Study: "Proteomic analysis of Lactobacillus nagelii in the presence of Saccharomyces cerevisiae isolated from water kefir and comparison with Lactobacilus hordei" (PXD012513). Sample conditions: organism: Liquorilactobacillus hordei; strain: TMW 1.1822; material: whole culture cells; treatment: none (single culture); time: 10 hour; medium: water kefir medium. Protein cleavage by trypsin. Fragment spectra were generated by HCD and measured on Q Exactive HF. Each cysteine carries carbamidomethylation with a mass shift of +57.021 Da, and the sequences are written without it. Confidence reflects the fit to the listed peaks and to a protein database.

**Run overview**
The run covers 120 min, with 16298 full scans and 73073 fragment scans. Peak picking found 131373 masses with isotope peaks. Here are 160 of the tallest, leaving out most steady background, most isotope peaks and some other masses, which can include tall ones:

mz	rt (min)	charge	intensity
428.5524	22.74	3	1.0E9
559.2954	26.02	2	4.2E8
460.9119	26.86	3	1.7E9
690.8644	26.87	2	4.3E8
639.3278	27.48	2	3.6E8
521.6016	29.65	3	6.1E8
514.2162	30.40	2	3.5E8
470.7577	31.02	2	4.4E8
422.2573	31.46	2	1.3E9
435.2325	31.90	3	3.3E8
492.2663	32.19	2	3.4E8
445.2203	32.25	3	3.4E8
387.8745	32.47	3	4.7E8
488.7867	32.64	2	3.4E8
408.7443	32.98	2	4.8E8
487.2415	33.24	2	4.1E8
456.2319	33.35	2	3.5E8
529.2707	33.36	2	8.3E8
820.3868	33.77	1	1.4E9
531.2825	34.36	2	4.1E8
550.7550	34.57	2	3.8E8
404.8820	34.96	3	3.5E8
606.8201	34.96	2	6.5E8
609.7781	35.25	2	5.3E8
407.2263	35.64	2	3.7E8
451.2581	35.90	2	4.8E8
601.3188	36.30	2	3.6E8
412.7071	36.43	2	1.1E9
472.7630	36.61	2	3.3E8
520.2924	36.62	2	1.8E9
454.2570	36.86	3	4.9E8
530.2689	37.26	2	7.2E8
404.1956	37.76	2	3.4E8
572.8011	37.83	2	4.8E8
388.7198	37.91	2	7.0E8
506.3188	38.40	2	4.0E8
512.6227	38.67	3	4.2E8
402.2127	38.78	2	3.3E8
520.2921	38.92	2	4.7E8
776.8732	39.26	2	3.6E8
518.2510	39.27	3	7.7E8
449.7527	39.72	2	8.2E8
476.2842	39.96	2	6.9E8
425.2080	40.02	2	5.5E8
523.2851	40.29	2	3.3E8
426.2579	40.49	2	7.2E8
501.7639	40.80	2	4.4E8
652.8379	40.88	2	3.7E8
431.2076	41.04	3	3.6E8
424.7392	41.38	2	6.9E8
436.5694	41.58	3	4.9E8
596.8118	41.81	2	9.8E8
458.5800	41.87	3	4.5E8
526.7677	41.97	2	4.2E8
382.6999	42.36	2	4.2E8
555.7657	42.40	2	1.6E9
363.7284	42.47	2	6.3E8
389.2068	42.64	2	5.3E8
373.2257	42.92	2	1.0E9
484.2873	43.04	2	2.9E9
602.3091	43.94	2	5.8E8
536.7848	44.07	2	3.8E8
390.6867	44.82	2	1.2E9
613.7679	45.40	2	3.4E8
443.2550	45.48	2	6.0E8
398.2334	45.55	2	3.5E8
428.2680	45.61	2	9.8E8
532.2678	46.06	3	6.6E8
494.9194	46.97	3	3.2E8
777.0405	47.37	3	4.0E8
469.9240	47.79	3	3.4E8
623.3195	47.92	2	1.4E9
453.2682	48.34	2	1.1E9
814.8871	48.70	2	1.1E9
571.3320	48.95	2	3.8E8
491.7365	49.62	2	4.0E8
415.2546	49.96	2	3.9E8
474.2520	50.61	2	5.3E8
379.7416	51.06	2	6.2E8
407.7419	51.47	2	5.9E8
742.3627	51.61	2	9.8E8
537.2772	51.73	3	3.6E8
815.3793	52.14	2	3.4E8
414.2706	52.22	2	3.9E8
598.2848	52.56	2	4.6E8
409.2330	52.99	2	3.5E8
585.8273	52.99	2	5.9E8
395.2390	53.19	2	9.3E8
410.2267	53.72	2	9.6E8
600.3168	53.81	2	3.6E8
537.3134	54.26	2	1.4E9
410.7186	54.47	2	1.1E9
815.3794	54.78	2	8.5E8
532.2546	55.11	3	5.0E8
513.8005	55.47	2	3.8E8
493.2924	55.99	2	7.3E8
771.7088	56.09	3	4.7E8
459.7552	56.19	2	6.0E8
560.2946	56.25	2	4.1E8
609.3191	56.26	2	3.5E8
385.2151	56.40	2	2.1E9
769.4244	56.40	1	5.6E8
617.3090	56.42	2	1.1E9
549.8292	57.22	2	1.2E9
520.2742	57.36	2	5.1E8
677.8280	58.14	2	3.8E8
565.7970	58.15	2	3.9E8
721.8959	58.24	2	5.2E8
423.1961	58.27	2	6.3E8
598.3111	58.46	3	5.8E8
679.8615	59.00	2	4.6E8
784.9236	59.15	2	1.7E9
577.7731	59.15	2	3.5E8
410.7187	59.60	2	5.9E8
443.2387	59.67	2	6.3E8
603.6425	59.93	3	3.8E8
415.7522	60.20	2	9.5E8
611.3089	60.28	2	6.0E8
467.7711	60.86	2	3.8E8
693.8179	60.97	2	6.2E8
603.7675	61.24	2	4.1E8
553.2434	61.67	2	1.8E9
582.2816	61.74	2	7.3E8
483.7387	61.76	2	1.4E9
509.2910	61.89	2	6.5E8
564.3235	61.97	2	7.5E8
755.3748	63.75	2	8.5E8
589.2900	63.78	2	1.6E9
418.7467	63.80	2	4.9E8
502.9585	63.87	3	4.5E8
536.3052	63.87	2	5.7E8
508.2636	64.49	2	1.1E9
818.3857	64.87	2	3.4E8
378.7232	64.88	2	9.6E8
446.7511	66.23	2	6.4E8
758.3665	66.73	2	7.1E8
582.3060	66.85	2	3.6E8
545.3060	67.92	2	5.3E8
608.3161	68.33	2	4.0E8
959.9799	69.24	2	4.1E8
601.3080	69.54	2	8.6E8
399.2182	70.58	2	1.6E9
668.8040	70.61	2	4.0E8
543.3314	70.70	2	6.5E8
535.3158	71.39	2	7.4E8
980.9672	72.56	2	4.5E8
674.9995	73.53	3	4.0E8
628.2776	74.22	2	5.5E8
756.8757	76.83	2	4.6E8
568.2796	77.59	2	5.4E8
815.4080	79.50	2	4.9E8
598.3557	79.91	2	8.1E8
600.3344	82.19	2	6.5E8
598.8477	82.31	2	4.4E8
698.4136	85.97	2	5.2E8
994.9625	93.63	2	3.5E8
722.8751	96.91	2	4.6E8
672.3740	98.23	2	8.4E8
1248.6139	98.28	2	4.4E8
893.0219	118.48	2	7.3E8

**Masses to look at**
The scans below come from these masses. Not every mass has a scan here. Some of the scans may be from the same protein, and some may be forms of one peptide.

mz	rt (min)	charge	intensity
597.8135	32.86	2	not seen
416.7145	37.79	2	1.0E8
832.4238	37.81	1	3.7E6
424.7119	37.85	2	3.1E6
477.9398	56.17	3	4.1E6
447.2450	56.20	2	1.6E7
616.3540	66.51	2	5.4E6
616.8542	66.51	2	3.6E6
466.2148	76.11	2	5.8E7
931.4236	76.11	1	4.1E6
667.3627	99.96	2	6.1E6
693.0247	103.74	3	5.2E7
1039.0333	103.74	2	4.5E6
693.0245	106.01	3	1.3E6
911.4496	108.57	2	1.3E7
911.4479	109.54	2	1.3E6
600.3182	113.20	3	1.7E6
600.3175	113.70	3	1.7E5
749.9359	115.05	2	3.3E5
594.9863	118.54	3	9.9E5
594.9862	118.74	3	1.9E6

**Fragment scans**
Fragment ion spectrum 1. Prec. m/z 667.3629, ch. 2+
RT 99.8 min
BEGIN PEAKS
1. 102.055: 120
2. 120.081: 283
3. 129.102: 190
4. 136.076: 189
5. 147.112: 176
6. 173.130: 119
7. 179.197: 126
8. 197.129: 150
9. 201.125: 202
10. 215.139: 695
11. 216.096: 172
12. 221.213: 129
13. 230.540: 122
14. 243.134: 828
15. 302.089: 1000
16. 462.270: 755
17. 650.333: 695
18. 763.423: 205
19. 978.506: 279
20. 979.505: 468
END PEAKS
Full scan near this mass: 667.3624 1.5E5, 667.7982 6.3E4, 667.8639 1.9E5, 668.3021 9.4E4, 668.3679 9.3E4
Putative IDs:
* ELLSQLGMPFAK | very strong
Ions assigned:
243.134	b2
462.270	y4
215.139	a2
650.333	y6
120.081	imm(F)
978.506	y9
763.423	y7
201.125	y2-17
129.102	y1-18
147.112	y1
216.096	SQ internal
102.055	a1

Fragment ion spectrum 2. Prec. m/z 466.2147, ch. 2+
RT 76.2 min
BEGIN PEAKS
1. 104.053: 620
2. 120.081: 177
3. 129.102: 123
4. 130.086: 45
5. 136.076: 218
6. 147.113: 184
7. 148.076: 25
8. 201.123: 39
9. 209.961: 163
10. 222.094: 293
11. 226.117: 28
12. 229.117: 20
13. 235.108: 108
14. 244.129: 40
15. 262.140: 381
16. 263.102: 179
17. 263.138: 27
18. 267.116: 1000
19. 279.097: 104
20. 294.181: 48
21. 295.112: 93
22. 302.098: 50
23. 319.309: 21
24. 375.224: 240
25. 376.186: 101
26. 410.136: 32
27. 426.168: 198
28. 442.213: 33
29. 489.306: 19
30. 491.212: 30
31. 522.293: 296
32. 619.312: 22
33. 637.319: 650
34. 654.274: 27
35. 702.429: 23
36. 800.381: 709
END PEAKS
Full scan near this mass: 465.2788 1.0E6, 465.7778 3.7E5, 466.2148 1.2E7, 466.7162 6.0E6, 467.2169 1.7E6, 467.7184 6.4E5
Putative IDs:
* MYDFLDK | very strong
Ions assigned:
267.116	a2
800.381	y6
637.319	y5
104.053	imm(M)
262.140	y2
522.293	y4
375.224	y3
136.076	imm(Y)
426.168	YDF internal
147.113	y1
263.102	DF internal
120.081	imm(F)
129.102	y1-18
235.108	DF-28 internal
279.097	YD internal
376.186	DFL internal
295.112	b2
130.086	y1-17
244.129	y2-18
201.123	LD-28 internal
410.136	b3
491.212	DFLD internal
619.312	y5-18
229.117	LD internal

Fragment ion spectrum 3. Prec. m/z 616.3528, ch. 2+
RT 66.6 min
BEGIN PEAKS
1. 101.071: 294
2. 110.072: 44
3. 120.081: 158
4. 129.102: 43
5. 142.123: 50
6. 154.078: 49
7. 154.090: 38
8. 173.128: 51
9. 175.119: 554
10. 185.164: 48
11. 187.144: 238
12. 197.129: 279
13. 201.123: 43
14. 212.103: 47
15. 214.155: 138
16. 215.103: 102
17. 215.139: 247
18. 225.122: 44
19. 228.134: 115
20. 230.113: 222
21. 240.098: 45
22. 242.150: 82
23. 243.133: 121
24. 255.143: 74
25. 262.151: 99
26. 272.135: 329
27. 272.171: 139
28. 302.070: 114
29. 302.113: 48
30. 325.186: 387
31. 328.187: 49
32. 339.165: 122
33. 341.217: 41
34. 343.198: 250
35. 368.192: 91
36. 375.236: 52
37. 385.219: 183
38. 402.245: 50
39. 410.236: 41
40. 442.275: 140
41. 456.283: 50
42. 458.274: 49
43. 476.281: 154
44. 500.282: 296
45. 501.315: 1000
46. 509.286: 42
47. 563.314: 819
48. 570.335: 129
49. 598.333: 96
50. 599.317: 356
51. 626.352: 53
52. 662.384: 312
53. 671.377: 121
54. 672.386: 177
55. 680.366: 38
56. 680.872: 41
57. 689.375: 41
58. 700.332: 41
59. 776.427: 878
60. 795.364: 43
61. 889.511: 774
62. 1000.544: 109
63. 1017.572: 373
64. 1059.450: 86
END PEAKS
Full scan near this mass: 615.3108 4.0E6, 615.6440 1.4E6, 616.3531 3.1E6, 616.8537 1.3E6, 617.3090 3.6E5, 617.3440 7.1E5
Putative IDs:
* LTQLNVSTLSR | very strong
Ions assigned:
776.427	y7
563.314	y5
889.511	y8
175.119	y1
325.186	b3-18
1017.572	y9
662.384	y6
500.282	y9-18^2+
101.071	imm(Q)
197.129	b2-18
343.198	b3
215.139	b2
187.144	a2
230.113	TQ internal
476.281	y4
214.155	QL-28 internal
228.134	LN internal
1000.544	y9-17
262.151	y2
242.150	QL internal
375.236	y3
173.128	LS-28 internal
456.283	b4
458.274	y4-18
212.103	TQ-18 internal
201.123	LS internal
509.286	y9^2+

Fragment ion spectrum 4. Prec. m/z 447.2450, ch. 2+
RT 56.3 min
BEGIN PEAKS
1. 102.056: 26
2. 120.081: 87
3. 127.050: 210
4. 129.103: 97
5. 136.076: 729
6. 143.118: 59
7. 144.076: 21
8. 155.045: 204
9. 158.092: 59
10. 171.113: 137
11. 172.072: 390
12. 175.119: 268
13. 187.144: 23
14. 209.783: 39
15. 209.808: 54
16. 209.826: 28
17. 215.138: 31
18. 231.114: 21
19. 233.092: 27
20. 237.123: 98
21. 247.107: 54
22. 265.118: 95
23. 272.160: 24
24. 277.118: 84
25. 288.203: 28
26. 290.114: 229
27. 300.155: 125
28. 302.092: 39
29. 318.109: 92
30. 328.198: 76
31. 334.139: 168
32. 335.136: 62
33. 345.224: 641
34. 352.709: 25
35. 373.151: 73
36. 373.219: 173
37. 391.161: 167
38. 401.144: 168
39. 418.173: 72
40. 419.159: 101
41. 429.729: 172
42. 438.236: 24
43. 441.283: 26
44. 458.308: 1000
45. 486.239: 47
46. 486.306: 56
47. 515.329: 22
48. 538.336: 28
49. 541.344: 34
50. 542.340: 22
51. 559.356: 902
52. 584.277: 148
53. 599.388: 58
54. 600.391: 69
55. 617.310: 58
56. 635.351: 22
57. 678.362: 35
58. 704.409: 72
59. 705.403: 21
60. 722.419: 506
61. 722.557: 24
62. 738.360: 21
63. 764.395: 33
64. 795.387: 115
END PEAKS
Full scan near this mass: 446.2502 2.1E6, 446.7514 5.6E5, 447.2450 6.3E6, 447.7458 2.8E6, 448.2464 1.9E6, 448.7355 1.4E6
Putative IDs:
* GNYTLGIR | very strong
Ions assigned:
458.308	y4
559.356	y5
136.076	imm(Y)
345.224	y3
722.419	y6
172.072	b2
175.119	y1
155.045	b2-17
171.113	LG internal
419.159	b4-17
237.123	YT-28 internal
265.118	YT internal
318.109	b3-17
328.198	y3-17
704.409	y6-18
418.173	b4-18
335.136	b3
158.092	y1-17
143.118	LG-28 internal
247.107	YT-18 internal
541.344	y5-18
215.138	TL internal
288.203	y2
441.283	y4-17
352.709	y6-18^2+
272.160	TLG internal
438.236	precursor-18^2+
187.144	TL-28 internal
144.076	a2

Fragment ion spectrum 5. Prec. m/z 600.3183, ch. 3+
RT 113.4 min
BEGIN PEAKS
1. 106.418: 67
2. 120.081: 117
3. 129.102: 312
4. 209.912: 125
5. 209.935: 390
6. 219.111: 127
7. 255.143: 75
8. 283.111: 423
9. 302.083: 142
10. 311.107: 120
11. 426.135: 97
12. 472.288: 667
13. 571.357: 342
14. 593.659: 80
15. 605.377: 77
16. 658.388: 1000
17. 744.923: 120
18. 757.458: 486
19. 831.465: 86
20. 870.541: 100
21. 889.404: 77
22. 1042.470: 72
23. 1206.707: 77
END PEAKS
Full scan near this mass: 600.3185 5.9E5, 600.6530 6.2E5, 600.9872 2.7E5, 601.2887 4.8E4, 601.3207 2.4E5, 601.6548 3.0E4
Putative IDs:
* M[Oxidation]YDFLDKLVSVSLPR | very strong
Ions assigned:
658.388	y6
472.288	y4
757.458	y7
283.111	a2
571.357	y5
311.107	b2
744.923	y13^2+
120.081	imm(F)
870.541	y8
426.135	b3
255.143	y2-17

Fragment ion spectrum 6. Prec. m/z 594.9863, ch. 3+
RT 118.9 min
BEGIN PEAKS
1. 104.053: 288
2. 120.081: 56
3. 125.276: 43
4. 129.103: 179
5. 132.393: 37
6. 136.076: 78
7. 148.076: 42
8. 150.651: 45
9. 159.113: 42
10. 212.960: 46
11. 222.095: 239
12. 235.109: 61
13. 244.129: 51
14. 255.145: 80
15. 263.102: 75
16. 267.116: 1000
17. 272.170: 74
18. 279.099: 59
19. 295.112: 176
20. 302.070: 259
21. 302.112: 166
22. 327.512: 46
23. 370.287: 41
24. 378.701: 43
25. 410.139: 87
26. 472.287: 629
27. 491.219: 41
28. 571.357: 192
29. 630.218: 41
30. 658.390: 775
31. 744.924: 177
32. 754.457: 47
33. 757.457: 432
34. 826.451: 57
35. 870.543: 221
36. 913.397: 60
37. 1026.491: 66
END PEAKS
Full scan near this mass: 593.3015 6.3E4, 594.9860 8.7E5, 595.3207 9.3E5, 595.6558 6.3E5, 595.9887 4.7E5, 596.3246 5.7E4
Relative to scan 5, this peptide measures about 16.00 Da lighter. Shared peaks include scan 5's y4, y5, y6, y7, y8 and y13^2+. Shifted by that mass: scan 5's b2 to 295.112, b3 to 410.139.
Putative IDs:
* MYDFLDKLVSVSLPR | very strong
Ions assigned:
267.116	a2
658.390	y6
472.287	y4
757.457	y7
104.053	imm(M)
870.543	y8
571.357	y5
744.924	y13^2+
295.112	b2
410.139	b3
255.145	y2-17
136.076	imm(Y)
263.102	DF internal
272.170	y2
1026.491	b8
235.109	DF-28 internal
279.099	YD internal
826.451	y14^2+
120.081	imm(F)
244.129	DK internal

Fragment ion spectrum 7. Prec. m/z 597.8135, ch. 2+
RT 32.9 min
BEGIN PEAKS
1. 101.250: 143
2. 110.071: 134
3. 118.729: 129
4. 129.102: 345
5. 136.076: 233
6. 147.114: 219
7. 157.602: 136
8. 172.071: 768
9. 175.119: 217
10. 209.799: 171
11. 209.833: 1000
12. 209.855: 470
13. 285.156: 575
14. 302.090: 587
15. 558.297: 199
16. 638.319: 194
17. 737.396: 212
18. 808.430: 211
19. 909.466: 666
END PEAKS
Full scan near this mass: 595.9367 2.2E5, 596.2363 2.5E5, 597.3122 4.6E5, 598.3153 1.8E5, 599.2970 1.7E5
Putative IDs:
* NGLTAVTDM[Oxidation]KK with an M+1 precursor | very strong
Ions assigned:
172.071	b2
909.466	y8
285.156	b3
129.102	y1-18
147.114	y1
737.396	y6
808.430	y7
638.319	y5

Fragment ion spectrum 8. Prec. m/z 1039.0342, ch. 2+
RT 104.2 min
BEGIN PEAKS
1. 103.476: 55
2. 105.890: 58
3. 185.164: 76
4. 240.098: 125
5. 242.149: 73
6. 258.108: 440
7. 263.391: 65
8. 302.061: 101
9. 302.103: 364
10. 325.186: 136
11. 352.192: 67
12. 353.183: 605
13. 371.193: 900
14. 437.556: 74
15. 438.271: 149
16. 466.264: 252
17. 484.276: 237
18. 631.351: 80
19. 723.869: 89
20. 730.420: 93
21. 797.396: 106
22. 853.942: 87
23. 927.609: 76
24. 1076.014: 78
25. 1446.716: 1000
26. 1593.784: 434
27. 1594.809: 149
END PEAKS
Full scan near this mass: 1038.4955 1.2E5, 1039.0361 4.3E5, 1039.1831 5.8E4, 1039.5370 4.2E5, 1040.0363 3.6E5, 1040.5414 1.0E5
Putative IDs:
* EQLIFPEIDFDDVNKVR | strong
Ions assigned:
1446.716	y12
371.193	b3
353.183	b3-18
258.108	b2
1593.784	y13
466.264	b4-18
484.276	b4
240.098	b2-18
797.396	y13^2+
730.420	y6
723.869	y12^2+
853.942	y14^2+
631.351	b5
242.149	QL internal

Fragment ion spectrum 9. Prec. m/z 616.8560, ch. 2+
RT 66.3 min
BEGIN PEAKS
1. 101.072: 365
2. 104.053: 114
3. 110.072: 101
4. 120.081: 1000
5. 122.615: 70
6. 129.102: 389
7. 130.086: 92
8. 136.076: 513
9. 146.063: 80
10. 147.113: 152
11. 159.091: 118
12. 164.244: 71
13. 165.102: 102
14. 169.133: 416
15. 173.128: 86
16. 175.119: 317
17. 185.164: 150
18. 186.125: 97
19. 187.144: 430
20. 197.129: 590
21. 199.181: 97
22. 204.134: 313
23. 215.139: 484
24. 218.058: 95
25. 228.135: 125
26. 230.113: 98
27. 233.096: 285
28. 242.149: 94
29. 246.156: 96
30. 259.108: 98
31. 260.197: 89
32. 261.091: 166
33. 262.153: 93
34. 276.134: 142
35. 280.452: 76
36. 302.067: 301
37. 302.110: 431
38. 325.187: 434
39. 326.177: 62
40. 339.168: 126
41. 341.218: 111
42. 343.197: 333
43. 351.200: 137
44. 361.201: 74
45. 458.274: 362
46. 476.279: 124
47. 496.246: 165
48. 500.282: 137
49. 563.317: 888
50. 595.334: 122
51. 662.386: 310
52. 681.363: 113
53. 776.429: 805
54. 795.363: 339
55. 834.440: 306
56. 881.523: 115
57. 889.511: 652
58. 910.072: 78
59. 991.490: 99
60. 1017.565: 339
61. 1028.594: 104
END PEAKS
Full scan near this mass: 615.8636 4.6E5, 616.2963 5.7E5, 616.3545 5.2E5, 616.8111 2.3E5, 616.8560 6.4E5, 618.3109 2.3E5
Putative IDs:
* LTQLNVSTLSR with an M+1 precursor | very strong
Ions assigned:
563.317	y5
776.429	y7
889.511	y8
197.129	b2-18
215.139	b2
325.187	b3-18
187.144	a2
101.072	imm(Q)
458.274	y4-18
1017.565	y9
343.197	b3
175.119	y1
662.386	y6
500.282	y9-18^2+
228.135	LN internal
476.279	y4
230.113	TQ internal
242.149	QL internal
262.153	y2

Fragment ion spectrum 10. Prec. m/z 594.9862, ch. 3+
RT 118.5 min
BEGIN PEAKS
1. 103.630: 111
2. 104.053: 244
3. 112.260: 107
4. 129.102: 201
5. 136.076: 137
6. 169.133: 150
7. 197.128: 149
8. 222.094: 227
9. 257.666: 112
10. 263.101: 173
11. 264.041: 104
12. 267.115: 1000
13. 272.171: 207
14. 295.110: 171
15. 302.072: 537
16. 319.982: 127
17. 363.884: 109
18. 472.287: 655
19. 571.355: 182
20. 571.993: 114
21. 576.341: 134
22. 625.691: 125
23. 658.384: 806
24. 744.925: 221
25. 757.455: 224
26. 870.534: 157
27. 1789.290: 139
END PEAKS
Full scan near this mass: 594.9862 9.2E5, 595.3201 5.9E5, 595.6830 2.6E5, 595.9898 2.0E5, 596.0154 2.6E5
Same precursor as scan 6 and at about the same time. Shared peaks include scan 6's b2, y2, y4, y5, y6, y7, y8 and y13^2+.
Putative IDs:
* MYDFLDKLVSVSLPR | very strong
Ions assigned:
267.115	a2
658.384	y6
472.287	y4
104.053	imm(M)
757.455	y7
744.925	y13^2+
272.171	y2
571.355	y5
263.101	DF internal
295.110	b2
870.534	y8
136.076	imm(Y)

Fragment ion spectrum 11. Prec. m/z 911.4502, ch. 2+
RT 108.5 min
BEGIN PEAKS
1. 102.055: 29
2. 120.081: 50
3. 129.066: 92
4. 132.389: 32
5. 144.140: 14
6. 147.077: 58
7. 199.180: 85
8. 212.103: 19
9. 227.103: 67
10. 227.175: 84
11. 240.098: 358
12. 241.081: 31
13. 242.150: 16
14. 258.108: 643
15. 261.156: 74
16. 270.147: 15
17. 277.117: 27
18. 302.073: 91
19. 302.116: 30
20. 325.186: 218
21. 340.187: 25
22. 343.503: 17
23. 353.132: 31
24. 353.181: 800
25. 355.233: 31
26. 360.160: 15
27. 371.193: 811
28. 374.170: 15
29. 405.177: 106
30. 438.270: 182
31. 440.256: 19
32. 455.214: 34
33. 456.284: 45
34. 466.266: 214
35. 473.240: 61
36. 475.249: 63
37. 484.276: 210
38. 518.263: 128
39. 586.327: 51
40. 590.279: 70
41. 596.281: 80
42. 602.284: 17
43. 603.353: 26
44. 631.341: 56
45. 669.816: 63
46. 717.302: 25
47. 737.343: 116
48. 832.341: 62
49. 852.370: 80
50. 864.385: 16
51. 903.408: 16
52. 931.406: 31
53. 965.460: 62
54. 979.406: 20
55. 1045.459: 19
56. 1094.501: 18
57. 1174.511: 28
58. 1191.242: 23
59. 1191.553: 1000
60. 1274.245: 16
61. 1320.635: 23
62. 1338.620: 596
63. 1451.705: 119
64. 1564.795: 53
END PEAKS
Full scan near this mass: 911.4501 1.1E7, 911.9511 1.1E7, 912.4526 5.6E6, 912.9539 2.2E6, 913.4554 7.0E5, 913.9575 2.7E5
Relative to scan 8, the neutral mass is about 255.17 Da lighter. Recurring here: that scan's b2, b3, b4 and b5. Shifted by that mass, divided by the ion's charge: that scan's y6 to 475.249 (y4 here), y12 to 1191.553 (y10 here), y12^2+ to 596.281 (y10^2+ here), y13 to 1338.620 (y11 here), y13^2+ to 669.816 (y11^2+ here).
Putative IDs:
* EQLIFPEIDFDDVNK | very strong
Ions assigned:
1191.553	y10
371.193	b3
353.181	b3-18
258.108	b2
1338.620	y11
240.098	b2-18
466.266	b4-18
484.276	b4
1451.705	y12
737.343	y6
199.180	LI-28 internal
227.175	LI internal
596.281	y10^2+
852.370	y7
261.156	y2
590.279	y5
227.103	PE internal
475.249	y4
669.816	y11^2+
965.460	y8
631.341	b5
1564.795	y13
120.081	imm(F)
456.284	a4
455.214	PEID internal
241.081	b2-17
355.233	QLI internal
102.055	a1
1174.511	y10-17
603.353	a5
340.187	PEI internal
1094.501	y9
602.284	PEIDF internal
242.150	QL internal
374.170	FPE internal

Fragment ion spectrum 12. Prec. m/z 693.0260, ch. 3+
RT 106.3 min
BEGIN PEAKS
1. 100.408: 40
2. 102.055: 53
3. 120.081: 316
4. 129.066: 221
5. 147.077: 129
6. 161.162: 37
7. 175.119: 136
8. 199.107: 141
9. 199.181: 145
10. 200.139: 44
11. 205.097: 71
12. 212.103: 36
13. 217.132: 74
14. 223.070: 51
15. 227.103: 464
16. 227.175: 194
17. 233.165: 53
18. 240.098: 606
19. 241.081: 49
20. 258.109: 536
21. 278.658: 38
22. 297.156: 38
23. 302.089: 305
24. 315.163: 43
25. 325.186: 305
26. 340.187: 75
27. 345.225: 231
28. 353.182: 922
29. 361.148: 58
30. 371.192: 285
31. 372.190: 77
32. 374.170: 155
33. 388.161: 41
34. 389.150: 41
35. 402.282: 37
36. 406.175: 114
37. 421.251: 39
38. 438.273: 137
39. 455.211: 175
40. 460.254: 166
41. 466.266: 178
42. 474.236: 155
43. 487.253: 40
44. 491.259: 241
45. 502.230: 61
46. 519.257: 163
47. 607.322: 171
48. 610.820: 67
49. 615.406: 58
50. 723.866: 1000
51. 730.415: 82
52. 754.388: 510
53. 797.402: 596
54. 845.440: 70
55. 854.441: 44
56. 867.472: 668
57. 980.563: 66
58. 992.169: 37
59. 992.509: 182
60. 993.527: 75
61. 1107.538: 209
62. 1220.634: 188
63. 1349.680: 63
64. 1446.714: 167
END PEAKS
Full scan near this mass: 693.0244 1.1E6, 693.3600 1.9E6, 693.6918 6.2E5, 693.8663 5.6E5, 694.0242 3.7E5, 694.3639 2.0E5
The same neutral mass as scan 8, at another charge, but 2 min later. Shared peaks include scan 8's b2, b3, y6, y12, y12^2+ and y13^2+.
Putative IDs:
* EQLIFPEIDFDDVNKVR | very strong
Ions assigned:
723.866	y12^2+
353.182	b3-18
240.098	b2-18
797.402	y13^2+
258.109	b2
227.103	PE internal
120.081	imm(F)
371.192	b3
1107.538	y9
227.175	LI internal
1220.634	y10
992.509	y8
466.266	b4-18
455.211	PEID internal
607.322	y15^3+
1446.714	y12
374.170	FPE internal
199.181	LI-28 internal
199.107	PE-28 internal
175.119	y1
730.415	y6
340.187	PEI internal
845.440	y7
610.820	y10^2+
1349.680	y11
102.055	a1
241.081	b2-17
487.253	IFPE internal
402.282	y3

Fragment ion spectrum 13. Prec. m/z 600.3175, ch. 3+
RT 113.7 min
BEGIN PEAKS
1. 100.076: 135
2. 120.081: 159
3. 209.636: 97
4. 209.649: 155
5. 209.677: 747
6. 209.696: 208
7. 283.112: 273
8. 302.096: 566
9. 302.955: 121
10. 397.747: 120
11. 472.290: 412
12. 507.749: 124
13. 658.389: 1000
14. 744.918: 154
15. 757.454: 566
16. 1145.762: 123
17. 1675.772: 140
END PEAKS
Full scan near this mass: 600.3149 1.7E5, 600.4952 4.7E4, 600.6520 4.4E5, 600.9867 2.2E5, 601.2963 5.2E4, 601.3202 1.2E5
Same precursor as scan 5 and at about the same time. Shared peaks include scan 5's y4, y6, y7 and y13^2+.
Putative IDs:
* M[Oxidation]YDFLDKLVSVSLPR | strong
Ions assigned:
658.389	y6
757.454	y7
472.290	y4
283.112	a2
120.081	imm(F)
744.918	y13^2+

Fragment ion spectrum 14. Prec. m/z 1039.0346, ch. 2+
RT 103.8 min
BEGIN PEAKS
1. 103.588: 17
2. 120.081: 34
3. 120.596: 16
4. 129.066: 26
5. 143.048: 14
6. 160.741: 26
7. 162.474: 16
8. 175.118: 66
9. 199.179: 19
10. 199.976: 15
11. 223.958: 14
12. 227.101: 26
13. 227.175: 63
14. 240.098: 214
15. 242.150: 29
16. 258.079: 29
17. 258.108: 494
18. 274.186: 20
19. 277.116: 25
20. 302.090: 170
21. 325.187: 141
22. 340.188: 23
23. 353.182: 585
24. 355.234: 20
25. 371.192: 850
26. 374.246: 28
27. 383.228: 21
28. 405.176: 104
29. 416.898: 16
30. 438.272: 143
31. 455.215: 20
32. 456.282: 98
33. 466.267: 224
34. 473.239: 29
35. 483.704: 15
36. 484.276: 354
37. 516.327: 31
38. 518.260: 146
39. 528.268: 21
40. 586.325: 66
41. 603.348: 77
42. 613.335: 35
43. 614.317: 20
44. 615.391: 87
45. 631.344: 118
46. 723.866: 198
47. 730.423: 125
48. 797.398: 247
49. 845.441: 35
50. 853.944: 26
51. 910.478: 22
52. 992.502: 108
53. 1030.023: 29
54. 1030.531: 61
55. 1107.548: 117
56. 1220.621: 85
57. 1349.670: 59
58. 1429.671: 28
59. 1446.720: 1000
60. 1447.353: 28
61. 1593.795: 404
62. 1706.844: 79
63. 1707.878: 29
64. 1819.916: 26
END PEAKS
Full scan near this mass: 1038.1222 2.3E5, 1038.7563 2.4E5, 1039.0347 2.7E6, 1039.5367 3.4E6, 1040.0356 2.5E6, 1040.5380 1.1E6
The same precursor as scan 8 and at about the same time. Recurring here: that scan's b4, b5, y6, y12, y12^2+, y13, y13^2+ and y14^2+.
Putative IDs:
* EQLIFPEIDFDDVNKVR | very strong
Ions assigned:
1446.720	y12
371.192	b3
353.182	b3-18
258.108	b2
1593.795	y13
484.276	b4
797.398	y13^2+
466.267	b4-18
240.098	b2-18
723.866	y12^2+
730.423	y6
631.344	b5
1107.548	y9
992.502	y8
456.282	a4
615.391	y5
1220.621	y10
1706.844	y14
603.348	a5
175.118	y1
227.175	LI internal
1030.531	precursor-17^2+
1349.670	y11
845.441	y7
613.335	b5-18
120.081	imm(F)
516.327	y4
1030.023	precursor-18^2+
242.150	QL internal
1429.671	y12-17
374.246	LIF internal
853.944	y14^2+
227.101	PE internal
340.188	PEI internal
910.478	y15^2+
274.186	y2
614.317	b5-17
455.215	PEID internal
355.234	QLI internal
199.179	LI-28 internal

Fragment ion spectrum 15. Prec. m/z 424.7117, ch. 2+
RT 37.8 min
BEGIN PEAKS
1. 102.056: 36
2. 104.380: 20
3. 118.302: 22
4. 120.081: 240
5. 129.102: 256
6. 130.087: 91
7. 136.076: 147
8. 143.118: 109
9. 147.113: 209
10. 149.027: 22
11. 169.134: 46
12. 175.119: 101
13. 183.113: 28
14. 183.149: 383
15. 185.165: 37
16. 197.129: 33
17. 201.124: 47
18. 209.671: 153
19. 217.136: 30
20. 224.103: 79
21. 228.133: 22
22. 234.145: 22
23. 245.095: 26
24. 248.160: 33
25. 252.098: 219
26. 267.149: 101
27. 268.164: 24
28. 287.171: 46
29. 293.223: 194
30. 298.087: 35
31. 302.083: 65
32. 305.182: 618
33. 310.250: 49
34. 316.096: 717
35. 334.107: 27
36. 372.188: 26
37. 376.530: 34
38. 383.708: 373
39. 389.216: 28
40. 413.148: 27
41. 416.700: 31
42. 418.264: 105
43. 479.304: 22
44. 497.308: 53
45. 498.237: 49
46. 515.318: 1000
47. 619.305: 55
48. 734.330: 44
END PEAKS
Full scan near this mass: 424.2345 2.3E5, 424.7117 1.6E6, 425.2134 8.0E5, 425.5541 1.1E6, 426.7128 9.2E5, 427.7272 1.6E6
Putative IDs:
* EGM[Oxidation]PIGTK | very strong
Ions assigned:
515.318	y5
316.096	b3-18
305.182	y3
129.102	y1-18
147.113	y1
418.264	y4
130.087	y1-17
497.308	y5-18
201.124	y4-17^2+
287.171	y3-18
102.056	a1
248.160	y2
334.107	b3
413.148	b4-18
245.095	M[Oxidation]P internal
268.164	PIG internal

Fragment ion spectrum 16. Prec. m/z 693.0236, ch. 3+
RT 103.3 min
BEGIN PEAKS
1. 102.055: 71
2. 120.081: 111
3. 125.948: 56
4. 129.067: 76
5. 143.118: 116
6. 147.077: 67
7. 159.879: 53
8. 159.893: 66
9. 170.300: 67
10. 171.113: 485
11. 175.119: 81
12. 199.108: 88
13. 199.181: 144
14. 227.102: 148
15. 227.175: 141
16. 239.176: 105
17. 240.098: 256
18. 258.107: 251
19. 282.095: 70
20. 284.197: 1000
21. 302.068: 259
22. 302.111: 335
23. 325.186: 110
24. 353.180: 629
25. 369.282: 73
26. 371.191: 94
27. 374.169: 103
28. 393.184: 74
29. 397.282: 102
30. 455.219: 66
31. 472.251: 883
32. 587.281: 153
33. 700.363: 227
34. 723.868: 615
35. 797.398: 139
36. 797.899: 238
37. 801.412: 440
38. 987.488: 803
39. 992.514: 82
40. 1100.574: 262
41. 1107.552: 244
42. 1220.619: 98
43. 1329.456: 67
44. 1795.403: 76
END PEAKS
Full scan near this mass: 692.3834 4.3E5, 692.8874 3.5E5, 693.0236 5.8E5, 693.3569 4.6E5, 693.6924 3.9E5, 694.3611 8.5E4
Same neutral mass as scan 8, at another charge. Shared peaks include that scan's b2, b3, y12^2+ and y13^2+.
Putative IDs:
* EQLIFPEIDFDDVNKVR | very strong
Ions assigned:
353.180	b3-18
723.868	y12^2+
240.098	b2-18
258.107	b2
1107.552	y9
797.899	y13^2+ isotope
797.398	y13^2+
120.081	imm(F)
374.169	FPE internal
1220.619	y10
371.191	b3
992.514	y8
175.119	y1
102.055	a1

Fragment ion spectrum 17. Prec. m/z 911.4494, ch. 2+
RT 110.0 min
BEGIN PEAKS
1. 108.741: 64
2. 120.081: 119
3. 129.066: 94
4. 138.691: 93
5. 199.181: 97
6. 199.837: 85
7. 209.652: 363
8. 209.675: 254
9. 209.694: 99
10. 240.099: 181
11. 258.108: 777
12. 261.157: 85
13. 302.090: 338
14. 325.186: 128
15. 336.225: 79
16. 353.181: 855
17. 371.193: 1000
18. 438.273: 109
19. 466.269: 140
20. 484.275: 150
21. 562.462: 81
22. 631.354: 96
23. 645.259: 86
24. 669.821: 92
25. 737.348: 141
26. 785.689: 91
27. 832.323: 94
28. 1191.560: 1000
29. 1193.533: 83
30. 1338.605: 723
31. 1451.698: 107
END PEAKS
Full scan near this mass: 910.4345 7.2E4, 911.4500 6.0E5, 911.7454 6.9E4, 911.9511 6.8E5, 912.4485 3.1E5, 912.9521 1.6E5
The same precursor as scan 11, but 2 min later. Shared peaks include scan 11's b4, b5, y2, y6, y10, y11, y11^2+ and y12.
Putative IDs:
* EQLIFPEIDFDDVNK | strong
Ions assigned:
371.193	b3
1191.560	y10
353.181	b3-18
258.108	b2
1338.605	y11
240.099	b2-18
484.275	b4
737.348	y6
466.269	b4-18
120.081	imm(F)
1451.698	y12
631.354	b5
669.821	y11^2+
261.157	y2

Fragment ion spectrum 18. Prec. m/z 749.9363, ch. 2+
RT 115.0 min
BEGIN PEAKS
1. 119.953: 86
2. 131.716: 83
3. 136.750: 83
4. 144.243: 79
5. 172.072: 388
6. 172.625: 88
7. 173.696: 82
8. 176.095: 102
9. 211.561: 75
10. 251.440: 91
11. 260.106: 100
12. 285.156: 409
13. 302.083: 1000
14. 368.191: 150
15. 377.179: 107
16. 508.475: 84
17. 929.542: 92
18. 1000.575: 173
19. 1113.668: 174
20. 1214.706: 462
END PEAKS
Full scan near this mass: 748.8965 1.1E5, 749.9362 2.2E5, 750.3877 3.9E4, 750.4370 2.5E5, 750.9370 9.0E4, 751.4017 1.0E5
Putative IDs:
* NGLTLAEWQLLLK | strong
Ions assigned:
1214.706	y10
285.156	b3
172.072	b2
1113.668	y9
1000.575	y8
368.191	b4-18
929.542	y7

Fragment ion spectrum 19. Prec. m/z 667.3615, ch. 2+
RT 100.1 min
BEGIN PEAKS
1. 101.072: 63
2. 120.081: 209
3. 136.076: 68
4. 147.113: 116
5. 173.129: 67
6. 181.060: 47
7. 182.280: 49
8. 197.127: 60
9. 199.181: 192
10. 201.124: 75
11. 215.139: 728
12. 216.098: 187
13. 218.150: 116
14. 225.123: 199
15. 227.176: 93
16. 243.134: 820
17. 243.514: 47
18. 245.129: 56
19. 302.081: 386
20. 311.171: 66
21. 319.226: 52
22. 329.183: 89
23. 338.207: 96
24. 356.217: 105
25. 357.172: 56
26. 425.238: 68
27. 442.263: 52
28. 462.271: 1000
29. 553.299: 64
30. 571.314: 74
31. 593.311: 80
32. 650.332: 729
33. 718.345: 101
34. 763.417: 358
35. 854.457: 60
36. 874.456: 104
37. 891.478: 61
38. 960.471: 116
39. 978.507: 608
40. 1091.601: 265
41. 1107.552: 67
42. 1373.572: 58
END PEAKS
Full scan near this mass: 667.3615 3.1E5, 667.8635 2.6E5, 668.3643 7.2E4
The same precursor as scan 1 and at about the same time. Shared peaks include that scan's b2, y1, y4, y6, y7 and y9.
Putative IDs:
* ELLSQLGMPFAK | very strong
Ions assigned:
462.271	y4
243.134	b2
650.332	y6
215.139	a2
978.507	y9
763.417	y7
1091.601	y10
120.081	imm(F)
225.123	b2-18
199.181	LL-28 internal
216.098	SQ internal
218.150	y2
147.113	y1
356.217	b3
874.456	y8-17
338.207	b3-18
227.176	LL internal
329.183	LSQ internal
593.311	y5
201.124	y2-17
571.314	b5
425.238	b4-18
311.171	LSQ-18 internal
553.299	b5-18
101.072	imm(Q)
891.478	y8
245.129	PF internal
442.263	LLSQ internal

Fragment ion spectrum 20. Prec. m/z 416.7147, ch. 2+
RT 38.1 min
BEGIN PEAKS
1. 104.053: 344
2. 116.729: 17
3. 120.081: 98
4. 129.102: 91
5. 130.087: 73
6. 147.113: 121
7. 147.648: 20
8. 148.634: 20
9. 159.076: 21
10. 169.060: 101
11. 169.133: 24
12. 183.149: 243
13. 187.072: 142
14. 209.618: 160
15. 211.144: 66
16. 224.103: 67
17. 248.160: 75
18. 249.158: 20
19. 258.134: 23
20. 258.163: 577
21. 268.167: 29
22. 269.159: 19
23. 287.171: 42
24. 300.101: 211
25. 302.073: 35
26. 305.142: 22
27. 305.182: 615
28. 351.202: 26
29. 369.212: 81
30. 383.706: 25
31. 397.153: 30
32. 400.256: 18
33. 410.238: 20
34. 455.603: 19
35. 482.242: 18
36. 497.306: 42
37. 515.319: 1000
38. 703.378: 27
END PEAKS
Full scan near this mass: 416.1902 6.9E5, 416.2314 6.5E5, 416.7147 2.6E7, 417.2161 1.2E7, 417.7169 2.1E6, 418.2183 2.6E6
Against scan 15, the neutral mass is about 15.99 Da lighter. Recurring here: that scan's y1, y2, y3 and y5.
Putative IDs:
* EGMPIGTK | very strong
Ions assigned:
515.319	y5
305.182	y3
258.163	y5^2+
104.053	imm(M)
183.149	PI-28 internal
300.101	b3-18
187.072	b2
147.113	y1
169.060	b2-18
129.102	y1-18
369.212	PIGT internal
248.160	y2
130.087	y1-17
211.144	PI internal
287.171	y3-18
497.306	y5-18
397.153	b4-18
268.167	PIG internal
703.378	y7
159.076	a2
249.158	y5-18^2+
400.256	y4-18

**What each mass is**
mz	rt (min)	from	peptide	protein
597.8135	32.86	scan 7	NGLTAVTDM[Oxidation]KK with an M+1 precursor	Transcriptional regulator (A0A3Q8C9H9)
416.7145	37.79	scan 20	EGMPIGTK	rplE
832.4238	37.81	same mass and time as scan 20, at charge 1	EGMPIGTK	rplE
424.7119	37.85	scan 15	EGM[Oxidation]PIGTK	rplE
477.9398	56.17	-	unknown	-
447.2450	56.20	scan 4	GNYTLGIR	rplE
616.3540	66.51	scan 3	LTQLNVSTLSR	Transcriptional regulator (A0A3Q8C9H9)
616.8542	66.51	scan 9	LTQLNVSTLSR with an M+1 precursor	Transcriptional regulator (A0A3Q8C9H9)
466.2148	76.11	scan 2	MYDFLDK	rplE
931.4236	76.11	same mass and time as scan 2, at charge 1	MYDFLDK	rplE
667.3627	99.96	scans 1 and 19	ELLSQLGMPFAK	rplE
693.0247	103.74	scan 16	EQLIFPEIDFDDVNKVR	rplE
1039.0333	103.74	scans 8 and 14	EQLIFPEIDFDDVNKVR	rplE
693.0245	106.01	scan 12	EQLIFPEIDFDDVNKVR	rplE
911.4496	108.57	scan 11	EQLIFPEIDFDDVNK	rplE
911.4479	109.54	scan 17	EQLIFPEIDFDDVNK	rplE
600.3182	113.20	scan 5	M[Oxidation]YDFLDKLVSVSLPR	rplE
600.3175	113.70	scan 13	M[Oxidation]YDFLDKLVSVSLPR	rplE
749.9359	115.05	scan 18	NGLTLAEWQLLLK	Transcriptional regulator (A0A3Q8C9H9)
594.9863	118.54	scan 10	MYDFLDKLVSVSLPR	rplE
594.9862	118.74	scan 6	MYDFLDKLVSVSLPR	rplE

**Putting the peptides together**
- Scans 1, 2, 4, 5, 6, 8, 10, 11, 12, 13, 14, 15, 16, 17, 19 and 20: 7 peptides of Large ribosomal subunit protein uL5 (rplE, A0A3S6QMI5, Liquorilactobacillus hordei). These scans cover residues 82-89, 97-111, 127-151 and 169-180 of its 180 residues.
- Scans 3, 7, 9 and 18: 3 peptides of Transcriptional regulator (BSQ49_06215, A0A3Q8C9H9, Liquorilactobacillus hordei). These scans cover residues 26-38, 52-62 and 94-104 of its 139 residues.